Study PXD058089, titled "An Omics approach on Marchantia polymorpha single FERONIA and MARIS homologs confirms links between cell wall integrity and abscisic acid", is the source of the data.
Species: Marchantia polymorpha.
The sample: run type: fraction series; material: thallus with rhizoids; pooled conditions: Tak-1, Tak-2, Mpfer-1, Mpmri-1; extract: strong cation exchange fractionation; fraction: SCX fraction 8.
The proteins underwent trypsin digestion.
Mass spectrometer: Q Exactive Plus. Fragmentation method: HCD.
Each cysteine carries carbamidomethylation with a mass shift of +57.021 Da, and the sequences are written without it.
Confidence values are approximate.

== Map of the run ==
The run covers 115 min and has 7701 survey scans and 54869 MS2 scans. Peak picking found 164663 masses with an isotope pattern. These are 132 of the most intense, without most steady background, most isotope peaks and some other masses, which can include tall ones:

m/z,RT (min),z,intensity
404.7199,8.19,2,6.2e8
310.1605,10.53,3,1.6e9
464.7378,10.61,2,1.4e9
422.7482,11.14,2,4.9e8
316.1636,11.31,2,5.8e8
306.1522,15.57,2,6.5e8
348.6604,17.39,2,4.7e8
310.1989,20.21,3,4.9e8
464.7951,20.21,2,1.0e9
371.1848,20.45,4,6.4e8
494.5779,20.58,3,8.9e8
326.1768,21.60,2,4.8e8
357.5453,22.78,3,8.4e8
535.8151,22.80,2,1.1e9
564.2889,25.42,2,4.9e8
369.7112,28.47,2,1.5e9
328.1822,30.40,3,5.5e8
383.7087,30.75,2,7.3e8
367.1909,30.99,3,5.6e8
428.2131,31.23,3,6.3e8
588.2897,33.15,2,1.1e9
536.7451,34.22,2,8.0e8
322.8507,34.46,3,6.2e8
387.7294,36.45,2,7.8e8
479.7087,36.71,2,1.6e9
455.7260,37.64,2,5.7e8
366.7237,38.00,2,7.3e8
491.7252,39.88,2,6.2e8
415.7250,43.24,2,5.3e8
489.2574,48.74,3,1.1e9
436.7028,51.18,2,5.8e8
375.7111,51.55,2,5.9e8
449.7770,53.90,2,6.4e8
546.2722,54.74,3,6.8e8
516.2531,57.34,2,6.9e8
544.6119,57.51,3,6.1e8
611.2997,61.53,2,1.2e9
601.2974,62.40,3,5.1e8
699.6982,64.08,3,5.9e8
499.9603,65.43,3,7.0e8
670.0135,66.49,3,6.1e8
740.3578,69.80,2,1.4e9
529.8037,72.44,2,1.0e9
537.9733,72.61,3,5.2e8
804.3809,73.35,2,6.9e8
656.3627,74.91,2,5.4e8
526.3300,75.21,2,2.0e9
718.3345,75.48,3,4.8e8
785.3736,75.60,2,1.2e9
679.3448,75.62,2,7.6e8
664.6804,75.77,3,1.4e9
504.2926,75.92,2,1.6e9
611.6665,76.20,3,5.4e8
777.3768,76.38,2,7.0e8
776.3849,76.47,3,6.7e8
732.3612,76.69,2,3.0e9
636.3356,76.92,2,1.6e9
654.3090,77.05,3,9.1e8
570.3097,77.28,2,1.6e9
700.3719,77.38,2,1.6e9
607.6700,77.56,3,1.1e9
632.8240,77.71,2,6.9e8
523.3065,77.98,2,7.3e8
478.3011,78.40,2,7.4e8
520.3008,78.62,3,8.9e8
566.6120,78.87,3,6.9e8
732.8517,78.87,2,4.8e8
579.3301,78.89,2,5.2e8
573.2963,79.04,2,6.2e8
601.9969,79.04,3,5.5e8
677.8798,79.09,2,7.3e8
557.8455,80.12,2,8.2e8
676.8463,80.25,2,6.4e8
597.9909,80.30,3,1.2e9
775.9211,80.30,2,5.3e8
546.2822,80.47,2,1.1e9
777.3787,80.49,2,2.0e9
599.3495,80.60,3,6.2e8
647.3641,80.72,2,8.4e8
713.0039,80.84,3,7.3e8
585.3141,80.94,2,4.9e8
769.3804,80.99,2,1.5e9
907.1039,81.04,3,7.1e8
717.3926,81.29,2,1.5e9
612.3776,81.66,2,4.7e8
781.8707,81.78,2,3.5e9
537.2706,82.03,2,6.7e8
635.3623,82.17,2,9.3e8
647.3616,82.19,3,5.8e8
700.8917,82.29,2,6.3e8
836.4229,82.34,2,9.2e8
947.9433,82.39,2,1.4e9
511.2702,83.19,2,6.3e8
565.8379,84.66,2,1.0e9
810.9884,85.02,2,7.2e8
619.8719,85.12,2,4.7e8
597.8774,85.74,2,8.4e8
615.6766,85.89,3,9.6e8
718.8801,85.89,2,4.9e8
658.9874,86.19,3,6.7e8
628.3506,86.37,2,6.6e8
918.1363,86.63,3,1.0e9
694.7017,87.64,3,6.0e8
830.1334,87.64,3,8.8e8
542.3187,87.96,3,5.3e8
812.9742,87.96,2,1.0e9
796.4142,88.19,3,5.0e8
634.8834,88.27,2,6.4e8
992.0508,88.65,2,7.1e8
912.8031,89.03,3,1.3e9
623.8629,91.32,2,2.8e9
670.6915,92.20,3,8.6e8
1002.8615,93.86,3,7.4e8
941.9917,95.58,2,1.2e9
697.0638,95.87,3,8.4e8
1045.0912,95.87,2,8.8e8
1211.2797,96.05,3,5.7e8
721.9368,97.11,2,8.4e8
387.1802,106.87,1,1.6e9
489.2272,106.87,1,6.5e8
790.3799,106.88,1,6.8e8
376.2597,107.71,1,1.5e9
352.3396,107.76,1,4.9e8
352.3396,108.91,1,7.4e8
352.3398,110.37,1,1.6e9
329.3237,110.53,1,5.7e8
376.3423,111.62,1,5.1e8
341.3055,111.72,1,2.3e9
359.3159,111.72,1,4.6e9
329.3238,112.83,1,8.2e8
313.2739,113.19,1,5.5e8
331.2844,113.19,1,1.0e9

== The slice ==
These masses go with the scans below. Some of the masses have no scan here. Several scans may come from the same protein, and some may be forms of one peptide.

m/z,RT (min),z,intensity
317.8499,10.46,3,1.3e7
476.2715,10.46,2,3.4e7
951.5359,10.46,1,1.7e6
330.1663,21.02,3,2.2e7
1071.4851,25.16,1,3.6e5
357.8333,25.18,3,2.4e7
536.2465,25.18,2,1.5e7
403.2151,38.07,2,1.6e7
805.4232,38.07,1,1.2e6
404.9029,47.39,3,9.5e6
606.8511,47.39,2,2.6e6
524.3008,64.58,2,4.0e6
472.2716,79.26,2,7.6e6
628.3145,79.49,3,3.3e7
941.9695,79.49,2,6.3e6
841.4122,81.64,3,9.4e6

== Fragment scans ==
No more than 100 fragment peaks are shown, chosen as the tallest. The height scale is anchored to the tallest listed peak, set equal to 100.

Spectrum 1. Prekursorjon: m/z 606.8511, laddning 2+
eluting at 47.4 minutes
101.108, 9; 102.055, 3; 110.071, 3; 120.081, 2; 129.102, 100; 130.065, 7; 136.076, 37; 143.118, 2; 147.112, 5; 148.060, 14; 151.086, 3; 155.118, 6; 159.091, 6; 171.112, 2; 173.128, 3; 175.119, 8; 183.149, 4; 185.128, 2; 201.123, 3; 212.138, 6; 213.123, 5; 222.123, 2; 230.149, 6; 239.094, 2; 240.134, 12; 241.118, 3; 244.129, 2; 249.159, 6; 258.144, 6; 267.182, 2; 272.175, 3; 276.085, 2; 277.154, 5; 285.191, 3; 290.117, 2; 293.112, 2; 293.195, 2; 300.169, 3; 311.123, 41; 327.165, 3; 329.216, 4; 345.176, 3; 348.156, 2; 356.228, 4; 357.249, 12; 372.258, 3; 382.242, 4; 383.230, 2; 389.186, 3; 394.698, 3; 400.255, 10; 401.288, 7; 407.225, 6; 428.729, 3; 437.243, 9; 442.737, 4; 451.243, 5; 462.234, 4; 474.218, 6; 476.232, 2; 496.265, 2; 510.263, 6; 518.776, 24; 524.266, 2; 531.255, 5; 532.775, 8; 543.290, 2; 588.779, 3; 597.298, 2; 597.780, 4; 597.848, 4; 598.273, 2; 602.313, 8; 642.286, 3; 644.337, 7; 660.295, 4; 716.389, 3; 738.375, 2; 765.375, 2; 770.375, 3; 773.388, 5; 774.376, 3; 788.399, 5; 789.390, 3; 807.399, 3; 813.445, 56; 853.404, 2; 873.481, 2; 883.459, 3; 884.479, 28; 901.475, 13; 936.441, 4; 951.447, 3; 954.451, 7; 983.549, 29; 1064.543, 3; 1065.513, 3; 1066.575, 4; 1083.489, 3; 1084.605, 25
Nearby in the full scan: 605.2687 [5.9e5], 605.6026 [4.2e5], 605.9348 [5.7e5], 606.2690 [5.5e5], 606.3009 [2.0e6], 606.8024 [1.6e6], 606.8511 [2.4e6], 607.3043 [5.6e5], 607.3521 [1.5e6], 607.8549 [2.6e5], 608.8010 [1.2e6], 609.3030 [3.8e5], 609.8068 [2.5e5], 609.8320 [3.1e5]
Call: KTVAPAEDILR
How sure: 0.99
Also possible: n/a
Protein: Coatomer subunit alpha (AXG93_3671s1210, A0A176WJ72)
Peak annotations: 813.445 (y7); 983.549 (y9); 884.479 (y8); 1084.605 (y10); 240.134 (internal APA); 400.255 (b4); 101.108 (a1); 175.119 (y1); 401.288 (y3); 249.159 (b5^2); 407.225 (y7^2); 230.149 (b2); 212.138 (b2-H2O); 213.123 (b2-NH3); 597.848 (prec-H2O^2); 329.216 (b3); 382.242 (b4-H2O); 1066.575 (y10-H2O); 442.737 (y8^2); 716.389 (y6); 102.055 (Imm-E); 372.258 (a4); 383.230 (b4-NH3)
Probably co-isolated: KETDKWLYE (2+), giving 148.060 (y1); 258.144 (b2); 311.123 (y2); 474.218 (b4); 602.313 (b5); 738.375 (y5); 853.404 (y6); 901.475 (b7); 954.451 (y7); 1064.543 (b8)

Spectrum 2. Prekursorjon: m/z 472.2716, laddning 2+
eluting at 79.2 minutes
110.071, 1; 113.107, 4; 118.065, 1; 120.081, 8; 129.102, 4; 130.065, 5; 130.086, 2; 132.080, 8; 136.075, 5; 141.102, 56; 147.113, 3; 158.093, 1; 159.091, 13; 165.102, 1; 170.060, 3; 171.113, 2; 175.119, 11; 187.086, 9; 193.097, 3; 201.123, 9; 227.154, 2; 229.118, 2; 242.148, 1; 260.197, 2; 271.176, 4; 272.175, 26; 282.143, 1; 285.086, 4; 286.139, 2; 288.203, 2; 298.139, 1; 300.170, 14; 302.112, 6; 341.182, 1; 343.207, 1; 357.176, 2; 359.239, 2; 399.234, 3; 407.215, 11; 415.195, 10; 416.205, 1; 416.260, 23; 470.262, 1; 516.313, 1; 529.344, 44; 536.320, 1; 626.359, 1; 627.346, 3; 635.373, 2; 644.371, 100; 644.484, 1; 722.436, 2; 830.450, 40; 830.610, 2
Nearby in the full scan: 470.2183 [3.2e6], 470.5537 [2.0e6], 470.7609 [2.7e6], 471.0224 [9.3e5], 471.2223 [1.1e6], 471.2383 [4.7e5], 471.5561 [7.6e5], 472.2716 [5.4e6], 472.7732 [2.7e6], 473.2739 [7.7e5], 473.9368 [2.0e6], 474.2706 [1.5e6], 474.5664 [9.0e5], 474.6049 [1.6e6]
Call: IWDIGALR
How sure: 0.99
Also possible: n/a
Protein: Coatomer subunit alpha (AXG93_3671s1210, A0A176WJ72)
Peak annotations: 644.371 (y6); 529.344 (y5); 830.450 (y7); 272.175 (a2); 416.260 (y4); 300.170 (b2); 159.091 (Imm-W); 407.215 (y7-NH3^2); 175.119 (y1); 415.195 (b3); 201.123 (internal DI-CO); 302.112 (internal WD); 271.176 (y2-NH3); 627.346 (y6-NH3); 399.234 (y4-NH3); 286.139 (internal DIG); 357.176 (internal DIGA); 229.118 (internal DI); 359.239 (y3); 288.203 (y2); 171.113 (internal IG); 242.148 (internal IGA); 626.359 (y6-H2O); 158.093 (y1-NH3)

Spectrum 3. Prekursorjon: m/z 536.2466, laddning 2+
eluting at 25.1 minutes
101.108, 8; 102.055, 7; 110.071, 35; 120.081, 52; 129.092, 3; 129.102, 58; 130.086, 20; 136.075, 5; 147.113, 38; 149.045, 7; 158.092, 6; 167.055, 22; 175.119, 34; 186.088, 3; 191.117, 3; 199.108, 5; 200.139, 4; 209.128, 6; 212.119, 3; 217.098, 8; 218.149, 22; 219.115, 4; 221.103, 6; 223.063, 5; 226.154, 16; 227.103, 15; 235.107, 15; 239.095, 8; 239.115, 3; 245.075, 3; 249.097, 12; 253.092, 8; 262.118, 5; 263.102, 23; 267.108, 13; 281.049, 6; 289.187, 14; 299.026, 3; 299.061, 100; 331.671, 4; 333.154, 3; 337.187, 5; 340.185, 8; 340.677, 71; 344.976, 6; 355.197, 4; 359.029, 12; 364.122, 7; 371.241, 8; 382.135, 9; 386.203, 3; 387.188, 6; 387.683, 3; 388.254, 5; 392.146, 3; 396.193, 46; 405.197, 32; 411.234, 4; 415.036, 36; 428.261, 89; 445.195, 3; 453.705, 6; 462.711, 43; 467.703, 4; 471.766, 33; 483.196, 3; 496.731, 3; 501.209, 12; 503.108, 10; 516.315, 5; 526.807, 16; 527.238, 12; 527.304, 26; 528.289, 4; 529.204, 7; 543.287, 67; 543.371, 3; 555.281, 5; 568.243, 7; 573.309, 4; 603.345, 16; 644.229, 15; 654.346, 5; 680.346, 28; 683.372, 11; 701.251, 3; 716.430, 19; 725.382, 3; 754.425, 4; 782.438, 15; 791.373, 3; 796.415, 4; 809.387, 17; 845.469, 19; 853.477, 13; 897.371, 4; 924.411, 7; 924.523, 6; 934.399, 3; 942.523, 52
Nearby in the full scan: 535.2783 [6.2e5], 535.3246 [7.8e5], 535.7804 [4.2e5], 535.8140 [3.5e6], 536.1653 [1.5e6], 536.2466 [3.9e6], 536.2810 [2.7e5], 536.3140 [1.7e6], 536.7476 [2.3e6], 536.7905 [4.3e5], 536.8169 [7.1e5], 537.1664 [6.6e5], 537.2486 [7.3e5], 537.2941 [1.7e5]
Call: FDEHDGPVR
How sure: 0.99
Also possible: n/a
Protein: Coatomer subunit alpha (AXG93_3671s1210, A0A176WJ72)
Peak annotations: 428.261 (y4); 340.677 (y6^2); 543.287 (y5); 120.081 (Imm-F); 396.193 (y7-H2O^2); 462.711 (y8^2); 110.071 (Imm-H); 175.119 (y1); 405.197 (y7^2); 680.346 (y6); 263.102 (b2); 809.387 (y7); 235.107 (a2); 644.229 (b5); 267.108 (internal EH); 527.238 (prec-H2O^2); 501.209 (a4); 249.097 (internal EH-H2O); 382.135 (internal DEH); 253.092 (internal HD); 371.241 (y3); 102.055 (Imm-E); 529.204 (b4); 364.122 (internal DEH-H2O); 924.411 (y8); 158.092 (y1-NH3); 453.705 (y8-H2O^2); 411.234 (y4-NH3); 897.371 (b8); 331.671 (y6-H2O^2); 701.251 (b6); 245.075 (internal DE); 239.115 (internal EH-CO); 791.373 (y7-H2O); 392.146 (b3)
Probably co-isolated: KPELSGAVAAK (2+), giving 147.113 (y1); 218.149 (y2); 226.154 (b2); 289.187 (y3); 355.197 (b3); 388.254 (y4); 516.315 (y6); 603.345 (y7); 683.372 (b7); 716.430 (y8); 782.438 (b8); 845.469 (y9); 853.477 (b9); 942.523 (y10)

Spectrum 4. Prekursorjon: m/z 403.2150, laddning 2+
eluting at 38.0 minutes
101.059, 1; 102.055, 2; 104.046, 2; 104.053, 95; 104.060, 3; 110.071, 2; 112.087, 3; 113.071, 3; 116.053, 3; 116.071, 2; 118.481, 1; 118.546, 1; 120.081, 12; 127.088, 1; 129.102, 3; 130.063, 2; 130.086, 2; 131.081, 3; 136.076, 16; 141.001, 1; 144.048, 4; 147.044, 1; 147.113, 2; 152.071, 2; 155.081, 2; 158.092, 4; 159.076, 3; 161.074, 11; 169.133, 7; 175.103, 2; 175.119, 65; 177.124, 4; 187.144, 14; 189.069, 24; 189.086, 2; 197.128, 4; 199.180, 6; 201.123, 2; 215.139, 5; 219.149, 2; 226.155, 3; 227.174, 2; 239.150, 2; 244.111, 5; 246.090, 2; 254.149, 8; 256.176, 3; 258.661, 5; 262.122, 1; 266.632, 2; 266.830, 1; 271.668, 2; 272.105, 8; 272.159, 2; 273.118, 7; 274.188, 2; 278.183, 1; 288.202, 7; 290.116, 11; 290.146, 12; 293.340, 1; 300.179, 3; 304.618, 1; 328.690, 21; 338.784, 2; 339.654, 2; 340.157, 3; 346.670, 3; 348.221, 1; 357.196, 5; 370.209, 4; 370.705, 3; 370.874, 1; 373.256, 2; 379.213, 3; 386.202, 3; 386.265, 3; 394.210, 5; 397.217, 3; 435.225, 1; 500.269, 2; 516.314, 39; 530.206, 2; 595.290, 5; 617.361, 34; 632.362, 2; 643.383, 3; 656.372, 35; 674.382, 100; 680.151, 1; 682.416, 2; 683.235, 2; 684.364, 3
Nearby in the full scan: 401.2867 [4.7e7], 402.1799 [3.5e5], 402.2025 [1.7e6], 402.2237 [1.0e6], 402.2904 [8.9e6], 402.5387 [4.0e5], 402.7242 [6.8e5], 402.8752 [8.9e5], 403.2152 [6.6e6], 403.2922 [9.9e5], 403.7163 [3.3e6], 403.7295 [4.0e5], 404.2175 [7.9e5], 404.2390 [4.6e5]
Call: MGTLIDR
How sure: 0.95
Also possible: n/a
Protein: Coatomer subunit alpha (AXG93_3671s1210, A0A176WJ72)
Peak annotations: 674.382 (y6); 104.053 (Imm-M); 175.119 (y1); 516.314 (y4); 656.372 (y6-H2O); 617.361 (y5); 189.069 (b2); 328.690 (y6-H2O^2); 187.144 (internal TL-CO); 290.146 (y2); 161.074 (a2); 290.116 (b3); 254.149 (internal GTL-H2O); 272.105 (b3-H2O); 273.118 (y2-NH3); 199.180 (internal LI-CO); 215.139 (internal TL); 258.661 (y4^2); 394.210 (prec-H2O^2); 197.128 (internal TL-H2O); 158.092 (y1-NH3); 300.179 (y5-H2O^2); 386.202 (y3-NH3); 131.081 (internal GT-CO); 112.087 (Imm-R-NH3); 159.076 (internal GT); 227.174 (internal LI); 272.159 (internal GTL); 262.122 (a3)

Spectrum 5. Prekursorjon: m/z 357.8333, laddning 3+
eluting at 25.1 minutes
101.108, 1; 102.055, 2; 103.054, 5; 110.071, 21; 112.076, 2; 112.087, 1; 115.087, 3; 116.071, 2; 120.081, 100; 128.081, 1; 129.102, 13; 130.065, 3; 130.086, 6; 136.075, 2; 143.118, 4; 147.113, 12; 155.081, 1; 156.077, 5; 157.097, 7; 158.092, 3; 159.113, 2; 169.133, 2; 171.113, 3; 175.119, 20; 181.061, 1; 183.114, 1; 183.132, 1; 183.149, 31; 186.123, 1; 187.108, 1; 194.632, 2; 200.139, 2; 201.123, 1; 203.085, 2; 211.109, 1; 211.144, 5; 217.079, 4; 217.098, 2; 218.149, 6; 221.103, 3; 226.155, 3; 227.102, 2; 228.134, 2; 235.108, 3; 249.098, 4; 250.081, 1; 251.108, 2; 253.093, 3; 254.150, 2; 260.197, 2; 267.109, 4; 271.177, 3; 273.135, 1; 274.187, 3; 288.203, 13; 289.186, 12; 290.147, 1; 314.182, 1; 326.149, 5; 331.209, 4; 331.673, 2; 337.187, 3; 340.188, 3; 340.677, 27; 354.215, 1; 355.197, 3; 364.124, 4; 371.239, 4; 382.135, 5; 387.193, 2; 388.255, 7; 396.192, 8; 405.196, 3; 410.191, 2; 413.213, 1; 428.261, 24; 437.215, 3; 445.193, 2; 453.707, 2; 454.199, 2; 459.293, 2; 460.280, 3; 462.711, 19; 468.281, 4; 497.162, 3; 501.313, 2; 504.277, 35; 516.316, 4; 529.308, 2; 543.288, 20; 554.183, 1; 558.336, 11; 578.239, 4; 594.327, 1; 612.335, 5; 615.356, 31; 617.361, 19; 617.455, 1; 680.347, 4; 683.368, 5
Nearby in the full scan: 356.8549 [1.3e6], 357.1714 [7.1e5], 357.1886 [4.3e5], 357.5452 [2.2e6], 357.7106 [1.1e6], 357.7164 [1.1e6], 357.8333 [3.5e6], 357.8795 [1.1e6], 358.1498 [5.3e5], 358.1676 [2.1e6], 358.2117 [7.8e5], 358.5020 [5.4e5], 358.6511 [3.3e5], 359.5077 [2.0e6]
Same neutral mass as scan 3, at another charge and at about the same time. The peaks in common include scan 3's y1, y3, y4, y5, y6, y6^2, y7^2 and y8^2.
Call: FDEHDGPVR
How sure: 0.99
Also possible: n/a
Protein: Coatomer subunit alpha (AXG93_3671s1210, A0A176WJ72)
Peak annotations: 120.081 (Imm-F); 340.677 (y6^2); 428.261 (y4); 110.071 (Imm-H); 543.288 (y5); 175.119 (y1); 462.711 (y8^2); 396.192 (y7-H2O^2); 382.135 (internal DEH); 680.347 (y6); 364.124 (internal DEH-H2O); 249.098 (internal EH-H2O); 267.109 (internal EH); 371.239 (y3); 253.093 (internal HD); 405.196 (y7^2); 235.108 (a2); 497.162 (internal DEHD); 274.187 (y2); 158.092 (y1-NH3); 453.707 (y8-H2O^2); 102.055 (Imm-E); 331.673 (y6-H2O^2); 254.150 (internal GPV); 454.199 (y8-NH3^2); 112.087 (Imm-R-NH3); 354.215 (y3-NH3); 155.081 (internal GP); 186.123 (y3^2)

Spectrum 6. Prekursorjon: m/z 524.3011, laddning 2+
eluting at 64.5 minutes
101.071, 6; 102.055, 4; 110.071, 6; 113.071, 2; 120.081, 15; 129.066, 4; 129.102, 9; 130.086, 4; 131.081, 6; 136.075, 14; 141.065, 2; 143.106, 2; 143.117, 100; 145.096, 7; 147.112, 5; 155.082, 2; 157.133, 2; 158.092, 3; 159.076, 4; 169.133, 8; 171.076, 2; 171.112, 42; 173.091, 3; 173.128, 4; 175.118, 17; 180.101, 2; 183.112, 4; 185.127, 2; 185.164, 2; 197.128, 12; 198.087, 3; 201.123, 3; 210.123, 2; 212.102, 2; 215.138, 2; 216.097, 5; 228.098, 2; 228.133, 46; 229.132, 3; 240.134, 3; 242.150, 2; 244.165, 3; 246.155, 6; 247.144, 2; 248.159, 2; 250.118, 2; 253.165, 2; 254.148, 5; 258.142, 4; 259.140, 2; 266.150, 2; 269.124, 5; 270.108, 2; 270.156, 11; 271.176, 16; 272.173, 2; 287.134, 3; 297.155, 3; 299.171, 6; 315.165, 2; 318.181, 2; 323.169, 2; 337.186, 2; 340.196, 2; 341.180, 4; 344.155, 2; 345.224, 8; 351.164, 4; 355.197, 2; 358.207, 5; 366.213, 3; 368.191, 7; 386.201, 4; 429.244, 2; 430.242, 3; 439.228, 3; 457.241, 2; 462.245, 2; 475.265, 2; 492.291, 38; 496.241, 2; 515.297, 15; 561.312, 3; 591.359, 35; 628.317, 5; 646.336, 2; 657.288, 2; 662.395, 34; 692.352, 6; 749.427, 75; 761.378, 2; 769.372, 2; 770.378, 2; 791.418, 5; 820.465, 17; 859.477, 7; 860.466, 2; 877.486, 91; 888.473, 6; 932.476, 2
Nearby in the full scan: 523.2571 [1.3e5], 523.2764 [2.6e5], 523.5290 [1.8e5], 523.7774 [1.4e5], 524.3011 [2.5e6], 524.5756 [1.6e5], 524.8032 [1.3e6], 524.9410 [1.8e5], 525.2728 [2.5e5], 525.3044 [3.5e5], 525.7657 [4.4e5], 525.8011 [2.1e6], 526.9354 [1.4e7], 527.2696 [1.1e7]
Call: GLGASAVFVAR
How sure: 0.99
Also possible: n/a
Protein: Coatomer subunit alpha (AXG93_3671s1210, A0A176WJ72)
Peak annotations: 143.117 (a2); 877.486 (y9); 749.427 (y7); 228.133 (b3); 171.112 (b2); 492.291 (y4); 591.359 (y5); 662.395 (y6); 175.118 (y1); 820.465 (y8); 271.176 (a4); 515.297 (prec-H2O^2); 120.081 (Imm-F); 345.224 (y3); 368.191 (b5-H2O); 859.477 (y9-H2O); 131.081 (internal AS-CO); 299.171 (b4); 246.155 (y2); 101.071 (internal GA-CO); 358.207 (a5); 216.097 (internal GAS); 159.076 (internal AS); 386.201 (b5); 129.066 (internal GA); 258.142 (internal SAV); 158.092 (y1-NH3); 430.242 (y9-H2O^2); 287.134 (internal GASA); 240.134 (internal SAV-H2O); 198.087 (internal GAS-H2O); 366.213 (y7-H2O^2); 439.228 (b6-H2O); 318.181 (internal AVF); 242.150 (internal LGA); 141.065 (internal AS-H2O); 429.244 (a6); 860.466 (y9-NH3); 247.144 (internal VF); 475.265 (y4-NH3); 210.123 (b3-H2O); 457.241 (b6)

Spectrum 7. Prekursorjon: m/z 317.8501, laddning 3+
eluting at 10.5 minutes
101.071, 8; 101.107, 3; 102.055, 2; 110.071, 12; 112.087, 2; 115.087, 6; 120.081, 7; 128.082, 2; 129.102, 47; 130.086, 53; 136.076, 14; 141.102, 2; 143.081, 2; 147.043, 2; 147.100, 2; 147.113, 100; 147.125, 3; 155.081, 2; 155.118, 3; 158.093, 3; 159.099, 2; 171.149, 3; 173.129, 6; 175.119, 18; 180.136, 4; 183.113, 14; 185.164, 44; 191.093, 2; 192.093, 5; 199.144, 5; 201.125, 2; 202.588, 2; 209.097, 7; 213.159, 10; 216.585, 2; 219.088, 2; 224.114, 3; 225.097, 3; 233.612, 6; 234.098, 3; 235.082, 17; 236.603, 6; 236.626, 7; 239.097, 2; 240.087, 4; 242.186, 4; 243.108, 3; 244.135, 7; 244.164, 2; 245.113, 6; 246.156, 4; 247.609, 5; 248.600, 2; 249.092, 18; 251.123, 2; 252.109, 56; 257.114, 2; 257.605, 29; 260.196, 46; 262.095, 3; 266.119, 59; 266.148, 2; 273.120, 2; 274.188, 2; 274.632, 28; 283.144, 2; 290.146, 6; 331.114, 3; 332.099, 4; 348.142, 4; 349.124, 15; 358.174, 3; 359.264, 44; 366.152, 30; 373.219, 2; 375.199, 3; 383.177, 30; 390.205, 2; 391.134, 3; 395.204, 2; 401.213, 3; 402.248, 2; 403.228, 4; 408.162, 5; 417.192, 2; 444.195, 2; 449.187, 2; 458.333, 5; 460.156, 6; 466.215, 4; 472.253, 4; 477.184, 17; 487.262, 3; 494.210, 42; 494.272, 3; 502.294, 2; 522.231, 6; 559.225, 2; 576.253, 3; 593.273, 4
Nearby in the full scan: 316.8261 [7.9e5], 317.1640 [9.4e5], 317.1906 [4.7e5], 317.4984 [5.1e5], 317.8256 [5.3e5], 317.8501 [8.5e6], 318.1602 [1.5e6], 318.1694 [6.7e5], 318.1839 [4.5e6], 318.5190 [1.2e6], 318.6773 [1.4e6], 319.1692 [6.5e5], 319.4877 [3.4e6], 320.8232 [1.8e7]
Call: NHNQVVIK
How sure: 0.99
Also possible: n/a
Protein: Coatomer subunit alpha (AXG93_3671s1210, A0A176WJ72)
Peak annotations: 147.113 (y1); 252.109 (b2); 130.086 (y1-NH3); 129.102 (y1-H2O); 260.196 (y2); 185.164 (internal VI-CO); 359.264 (y3); 494.210 (b4); 366.152 (b3); 235.082 (b2-NH3); 477.184 (b4-NH3); 349.124 (b3-NH3); 110.071 (Imm-H); 213.159 (internal VI); 101.071 (Imm-Q); 247.609 (b4^2); 199.144 (internal VV); 458.333 (y4); 466.215 (a4); 593.273 (b5); 242.186 (y2-H2O); 180.136 (y3^2); 348.142 (b3-H2O); 576.253 (b5-NH3); 234.098 (b2-H2O); 224.114 (a2); 101.107 (Imm-K); 171.149 (internal VV-CO); 243.108 (internal NQ); 239.097 (b4-NH3^2)

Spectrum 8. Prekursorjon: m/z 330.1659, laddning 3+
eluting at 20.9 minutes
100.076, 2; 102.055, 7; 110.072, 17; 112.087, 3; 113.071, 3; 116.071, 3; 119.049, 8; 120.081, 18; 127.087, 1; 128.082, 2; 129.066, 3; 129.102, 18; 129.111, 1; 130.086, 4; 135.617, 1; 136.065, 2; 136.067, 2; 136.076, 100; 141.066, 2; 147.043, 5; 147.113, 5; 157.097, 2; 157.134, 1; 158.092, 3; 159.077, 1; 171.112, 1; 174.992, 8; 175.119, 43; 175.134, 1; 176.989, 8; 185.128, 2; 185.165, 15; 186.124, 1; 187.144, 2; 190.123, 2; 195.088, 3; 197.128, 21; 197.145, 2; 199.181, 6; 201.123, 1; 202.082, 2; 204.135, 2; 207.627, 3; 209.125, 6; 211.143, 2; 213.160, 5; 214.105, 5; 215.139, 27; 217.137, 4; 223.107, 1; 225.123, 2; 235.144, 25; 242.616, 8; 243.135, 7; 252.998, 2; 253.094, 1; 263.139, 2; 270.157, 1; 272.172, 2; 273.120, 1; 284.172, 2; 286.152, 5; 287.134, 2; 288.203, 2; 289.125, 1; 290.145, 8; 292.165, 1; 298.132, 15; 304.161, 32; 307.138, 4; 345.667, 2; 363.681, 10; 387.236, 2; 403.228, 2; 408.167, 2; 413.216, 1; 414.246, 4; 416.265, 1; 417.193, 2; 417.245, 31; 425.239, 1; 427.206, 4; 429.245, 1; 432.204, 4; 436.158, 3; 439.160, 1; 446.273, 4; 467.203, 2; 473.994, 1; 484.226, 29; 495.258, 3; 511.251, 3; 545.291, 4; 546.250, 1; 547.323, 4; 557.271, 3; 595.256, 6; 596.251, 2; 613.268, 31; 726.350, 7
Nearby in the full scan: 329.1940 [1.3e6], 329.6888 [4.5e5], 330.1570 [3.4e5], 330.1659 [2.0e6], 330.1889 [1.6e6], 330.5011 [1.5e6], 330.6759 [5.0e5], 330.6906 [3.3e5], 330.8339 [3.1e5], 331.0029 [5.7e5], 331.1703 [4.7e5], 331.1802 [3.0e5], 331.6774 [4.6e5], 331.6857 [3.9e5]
Call: YVLEGHDR
How sure: 0.99
Also possible: n/a
Protein: Coatomer subunit alpha (AXG93_3671s1210, A0A176WJ72)
Peak annotations: 136.076 (Imm-Y); 175.119 (y1); 613.268 (y5); 484.226 (y4); 215.139 (internal LE-CO); 235.144 (a2); 110.072 (Imm-H); 298.132 (y5-H2O^2); 185.165 (internal VL-CO); 363.681 (y6^2); 290.145 (y2); 242.616 (y4^2); 102.055 (Imm-E); 243.135 (internal LE); 726.350 (y6); 595.256 (y5-H2O); 213.160 (internal VL); 214.105 (y3^2); 307.138 (y5^2); 427.206 (y3); 158.092 (y1-NH3); 112.087 (Imm-R-NH3); 195.088 (internal GH); 225.123 (internal LE-H2O); 467.203 (y4-NH3); 263.139 (b2); 273.120 (y2-NH3); 253.094 (internal HD); 413.216 (y7^2); 439.160 (internal EGHD)

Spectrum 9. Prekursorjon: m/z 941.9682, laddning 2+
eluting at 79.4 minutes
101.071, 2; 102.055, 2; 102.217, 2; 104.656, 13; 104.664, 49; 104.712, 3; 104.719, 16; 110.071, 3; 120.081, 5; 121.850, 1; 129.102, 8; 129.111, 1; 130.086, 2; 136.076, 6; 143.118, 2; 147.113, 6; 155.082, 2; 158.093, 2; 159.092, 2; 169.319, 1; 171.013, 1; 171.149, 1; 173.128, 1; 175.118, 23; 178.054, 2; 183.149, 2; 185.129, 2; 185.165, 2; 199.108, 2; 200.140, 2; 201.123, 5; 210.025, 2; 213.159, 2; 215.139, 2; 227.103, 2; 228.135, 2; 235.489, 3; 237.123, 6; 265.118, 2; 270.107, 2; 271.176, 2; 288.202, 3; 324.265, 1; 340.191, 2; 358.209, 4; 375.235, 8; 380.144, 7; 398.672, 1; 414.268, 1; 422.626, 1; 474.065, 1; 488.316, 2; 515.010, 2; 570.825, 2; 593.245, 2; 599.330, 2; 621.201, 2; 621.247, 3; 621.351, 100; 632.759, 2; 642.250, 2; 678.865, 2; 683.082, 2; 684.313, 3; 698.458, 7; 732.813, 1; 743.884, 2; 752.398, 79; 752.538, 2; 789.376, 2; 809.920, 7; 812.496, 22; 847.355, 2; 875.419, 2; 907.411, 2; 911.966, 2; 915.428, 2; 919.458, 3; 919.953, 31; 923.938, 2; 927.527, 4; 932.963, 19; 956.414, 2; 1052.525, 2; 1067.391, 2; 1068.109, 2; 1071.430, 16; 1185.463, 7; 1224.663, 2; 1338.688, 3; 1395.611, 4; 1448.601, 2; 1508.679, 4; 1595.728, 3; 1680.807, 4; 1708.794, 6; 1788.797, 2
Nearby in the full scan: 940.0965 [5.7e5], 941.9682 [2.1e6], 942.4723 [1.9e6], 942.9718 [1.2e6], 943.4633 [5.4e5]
Call: TYDFDTGRDNPLISIR
How sure: 0.99
Also possible: n/a
Protein: Coatomer subunit alpha (AXG93_3671s1210, A0A176WJ72)
Peak annotations: 621.351 (y11^2); 752.398 (y13^2); 175.118 (y1); 812.496 (y7); 932.963 (prec-H2O^2); 1071.430 (b9); 375.235 (y3); 698.458 (y6); 809.920 (y14^2); 380.144 (b3); 1185.463 (b10); 237.123 (a2); 136.076 (Imm-Y); 1708.794 (b15); 120.081 (Imm-F); 201.123 (internal IS); 358.209 (y3-NH3); 1395.611 (b12); 1508.679 (b13); 927.527 (y8); 1680.807 (a15); 1338.688 (y12-H2O); 1595.728 (b14); 288.202 (y2); 570.825 (y10^2); 265.118 (b2); 678.865 (y12^2); 158.093 (y1-NH3); 593.245 (b10^2); 488.316 (y4); 1224.663 (y11-NH3); 271.176 (y2-NH3); 642.250 (b5); 632.759 (b11-H2O^2); 743.884 (y13-NH3^2); 789.376 (b14-H2O^2); 956.414 (b8); 173.128 (internal IS-CO)

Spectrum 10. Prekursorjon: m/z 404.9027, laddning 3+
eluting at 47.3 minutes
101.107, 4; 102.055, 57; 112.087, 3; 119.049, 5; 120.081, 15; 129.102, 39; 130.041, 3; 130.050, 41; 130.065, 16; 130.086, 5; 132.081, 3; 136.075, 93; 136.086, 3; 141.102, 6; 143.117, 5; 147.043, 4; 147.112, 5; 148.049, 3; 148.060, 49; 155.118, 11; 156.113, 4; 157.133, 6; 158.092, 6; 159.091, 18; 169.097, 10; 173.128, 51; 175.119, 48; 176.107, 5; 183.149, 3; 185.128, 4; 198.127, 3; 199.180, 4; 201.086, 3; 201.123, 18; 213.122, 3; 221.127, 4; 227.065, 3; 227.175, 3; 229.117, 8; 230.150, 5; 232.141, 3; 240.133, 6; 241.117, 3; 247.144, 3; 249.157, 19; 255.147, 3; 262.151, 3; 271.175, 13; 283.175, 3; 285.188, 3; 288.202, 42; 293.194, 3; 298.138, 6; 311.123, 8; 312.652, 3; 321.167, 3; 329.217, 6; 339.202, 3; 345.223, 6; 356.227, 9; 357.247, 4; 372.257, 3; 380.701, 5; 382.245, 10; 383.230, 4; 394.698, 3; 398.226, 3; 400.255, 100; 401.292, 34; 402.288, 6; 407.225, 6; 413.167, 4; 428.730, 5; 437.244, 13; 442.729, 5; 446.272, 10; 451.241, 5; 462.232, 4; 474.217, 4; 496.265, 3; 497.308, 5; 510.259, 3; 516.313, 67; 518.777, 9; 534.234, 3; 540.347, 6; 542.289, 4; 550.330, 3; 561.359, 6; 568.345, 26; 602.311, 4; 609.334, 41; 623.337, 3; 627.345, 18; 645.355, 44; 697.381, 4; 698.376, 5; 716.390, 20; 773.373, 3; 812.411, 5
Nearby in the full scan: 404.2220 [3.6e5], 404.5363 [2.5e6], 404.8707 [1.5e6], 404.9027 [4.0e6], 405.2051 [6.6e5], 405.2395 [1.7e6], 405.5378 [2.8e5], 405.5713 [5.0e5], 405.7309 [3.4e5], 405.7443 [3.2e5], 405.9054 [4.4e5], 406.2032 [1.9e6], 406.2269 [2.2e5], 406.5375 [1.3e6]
Same neutral mass as scan 1, in a different charge state and at about the same time. Recurring here: scan 1's b2, b3, b4, b5^2, y1, y6 and y7^2.
Call: KTVAPAEDILR
How sure: 0.99
Also possible: n/a
Protein: Coatomer subunit alpha (AXG93_3671s1210, A0A176WJ72)
Peak annotations: 400.255 (b4); 516.313 (y4); 102.055 (Imm-E); 173.128 (internal TV-CO); 175.119 (y1); 645.355 (y5); 288.202 (y2); 568.345 (b6); 716.390 (y6); 249.157 (b5^2); 201.123 (internal TV); 627.345 (y5-H2O); 271.175 (y2-NH3); 169.097 (internal AP); 382.245 (b4-H2O); 229.117 (internal DI); 240.133 (internal APA); 298.138 (internal PAE); 141.102 (internal AP-CO); 158.092 (y1-NH3); 540.347 (a6); 329.217 (b3); 407.225 (y7^2); 698.376 (y6-H2O); 812.411 (b8); 497.308 (b5); 230.150 (b2); 199.180 (internal IL-CO); 413.167 (internal PAED); 697.381 (b7); 383.230 (b4-NH3); 101.107 (a1); 372.257 (a4); 112.087 (Imm-R-NH3); 550.330 (b6-H2O); 398.226 (y7-H2O^2); 213.122 (b2-NH3); 227.175 (internal IL); 339.202 (internal VAPA); 201.086 (internal AE)

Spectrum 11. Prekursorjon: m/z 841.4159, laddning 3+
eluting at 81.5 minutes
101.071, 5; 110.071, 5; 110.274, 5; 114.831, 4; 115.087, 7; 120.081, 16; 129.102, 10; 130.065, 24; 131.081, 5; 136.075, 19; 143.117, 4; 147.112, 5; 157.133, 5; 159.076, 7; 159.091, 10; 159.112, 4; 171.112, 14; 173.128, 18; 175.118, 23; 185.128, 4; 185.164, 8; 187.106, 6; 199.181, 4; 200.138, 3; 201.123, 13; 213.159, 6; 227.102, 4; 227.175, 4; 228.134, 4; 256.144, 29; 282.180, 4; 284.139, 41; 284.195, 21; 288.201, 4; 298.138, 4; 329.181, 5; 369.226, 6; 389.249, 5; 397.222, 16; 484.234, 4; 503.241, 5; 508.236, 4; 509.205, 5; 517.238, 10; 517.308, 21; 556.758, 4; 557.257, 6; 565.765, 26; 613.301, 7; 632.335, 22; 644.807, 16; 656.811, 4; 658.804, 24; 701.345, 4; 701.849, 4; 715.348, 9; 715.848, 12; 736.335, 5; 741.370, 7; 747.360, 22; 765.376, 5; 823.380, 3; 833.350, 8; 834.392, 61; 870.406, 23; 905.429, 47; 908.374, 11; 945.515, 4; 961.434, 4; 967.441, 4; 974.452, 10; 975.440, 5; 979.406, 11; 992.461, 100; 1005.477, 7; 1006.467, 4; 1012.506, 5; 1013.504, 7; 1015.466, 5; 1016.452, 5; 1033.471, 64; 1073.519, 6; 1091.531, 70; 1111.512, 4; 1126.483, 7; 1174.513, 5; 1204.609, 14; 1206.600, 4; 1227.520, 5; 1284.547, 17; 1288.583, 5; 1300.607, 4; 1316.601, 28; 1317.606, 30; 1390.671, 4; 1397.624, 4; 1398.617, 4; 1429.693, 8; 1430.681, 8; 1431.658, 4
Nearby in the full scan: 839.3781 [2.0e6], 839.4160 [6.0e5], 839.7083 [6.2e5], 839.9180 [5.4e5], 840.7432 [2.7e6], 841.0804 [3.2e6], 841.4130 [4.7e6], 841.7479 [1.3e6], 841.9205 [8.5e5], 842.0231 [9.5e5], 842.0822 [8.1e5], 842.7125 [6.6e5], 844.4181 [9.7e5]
Call: TVQFHQEYPWIVSASDDQTIR at M+2
How sure: 0.99
Also possible: n/a
Protein: Coatomer subunit alpha (AXG93_3671s1210, A0A176WJ72)
Peak annotations: 992.461 (y9); 1091.531 (y10); 1033.471 (b8); 834.392 (y7); 905.429 (y8); 284.139 (internal PW); 1317.606 (b10+i); 256.144 (internal PW-CO); 1316.601 (b10); 565.765 (b9^2); 658.804 (b10^2); 175.118 (y1); 870.406 (b7); 632.335 (y5); 747.360 (y6); 517.308 (y4); 136.075 (Imm-Y); 173.128 (a2); 397.222 (internal PWI); 120.081 (Imm-F); 1204.609 (y11); 201.123 (b2); 715.848 (b11^2+i); 517.238 (b8^2); 159.091 (Imm-W); 974.452 (y9-H2O); 715.348 (b11^2); 185.164 (internal IV-CO); 1429.693 (b11); 741.370 (b6); 1005.477 (a8); 613.301 (b5); 159.076 (internal SA); 187.106 (internal VS); 557.257 (b9-NH3^2); 213.159 (internal IV); 1073.519 (y10-H2O); 131.081 (internal SA-CO); 389.249 (y3); 1016.452 (b8-NH3); 101.071 (Imm-Q); 110.071 (Imm-H); 975.440 (y9-NH3); 1015.466 (b8-H2O); 329.181 (b3); 288.201 (y2); 228.134 (internal VQ); 556.758 (b9-H2O^2); 159.112 (internal VS-CO); 508.236 (b8-H2O^2); 200.138 (internal VQ-CO)

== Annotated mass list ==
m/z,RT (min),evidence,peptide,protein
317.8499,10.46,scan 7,NHNQVVIK,Coatomer subunit alpha (A0A176WJ72)
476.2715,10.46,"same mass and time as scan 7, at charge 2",NHNQVVIK,Coatomer subunit alpha (A0A176WJ72)
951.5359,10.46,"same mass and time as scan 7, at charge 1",NHNQVVIK,Coatomer subunit alpha (A0A176WJ72)
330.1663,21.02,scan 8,YVLEGHDR,Coatomer subunit alpha (A0A176WJ72)
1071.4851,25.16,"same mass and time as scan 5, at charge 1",FDEHDGPVR,Coatomer subunit alpha (A0A176WJ72)
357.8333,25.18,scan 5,FDEHDGPVR,Coatomer subunit alpha (A0A176WJ72)
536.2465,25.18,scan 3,FDEHDGPVR,Coatomer subunit alpha (A0A176WJ72)
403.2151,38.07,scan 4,MGTLIDR,Coatomer subunit alpha (A0A176WJ72)
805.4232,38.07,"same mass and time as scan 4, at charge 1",MGTLIDR,Coatomer subunit alpha (A0A176WJ72)
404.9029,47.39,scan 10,KTVAPAEDILR,Coatomer subunit alpha (A0A176WJ72)
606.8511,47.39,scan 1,KTVAPAEDILR,Coatomer subunit alpha (A0A176WJ72)
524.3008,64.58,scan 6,GLGASAVFVAR,Coatomer subunit alpha (A0A176WJ72)
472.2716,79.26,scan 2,IWDIGALR,Coatomer subunit alpha (A0A176WJ72)
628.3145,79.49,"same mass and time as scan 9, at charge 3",TYDFDTGRDNPLISIR,Coatomer subunit alpha (A0A176WJ72)
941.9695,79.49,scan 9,TYDFDTGRDNPLISIR,Coatomer subunit alpha (A0A176WJ72)
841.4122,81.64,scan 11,TVQFHQEYPWIVSASDDQTIR at M+2,Coatomer subunit alpha (A0A176WJ72)

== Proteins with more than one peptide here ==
- Scans 1, 2, 3, 4, 5, 6, 7, 8, 9, 10 and 11: 9 peptides of Coatomer subunit alpha (AXG93_3671s1210, A0A176WJ72). These scans cover residues 40-55, 98-118, 161-168, 170-180, 198-205, 342-357, 413-423 and 432-439 of its 1264 residues.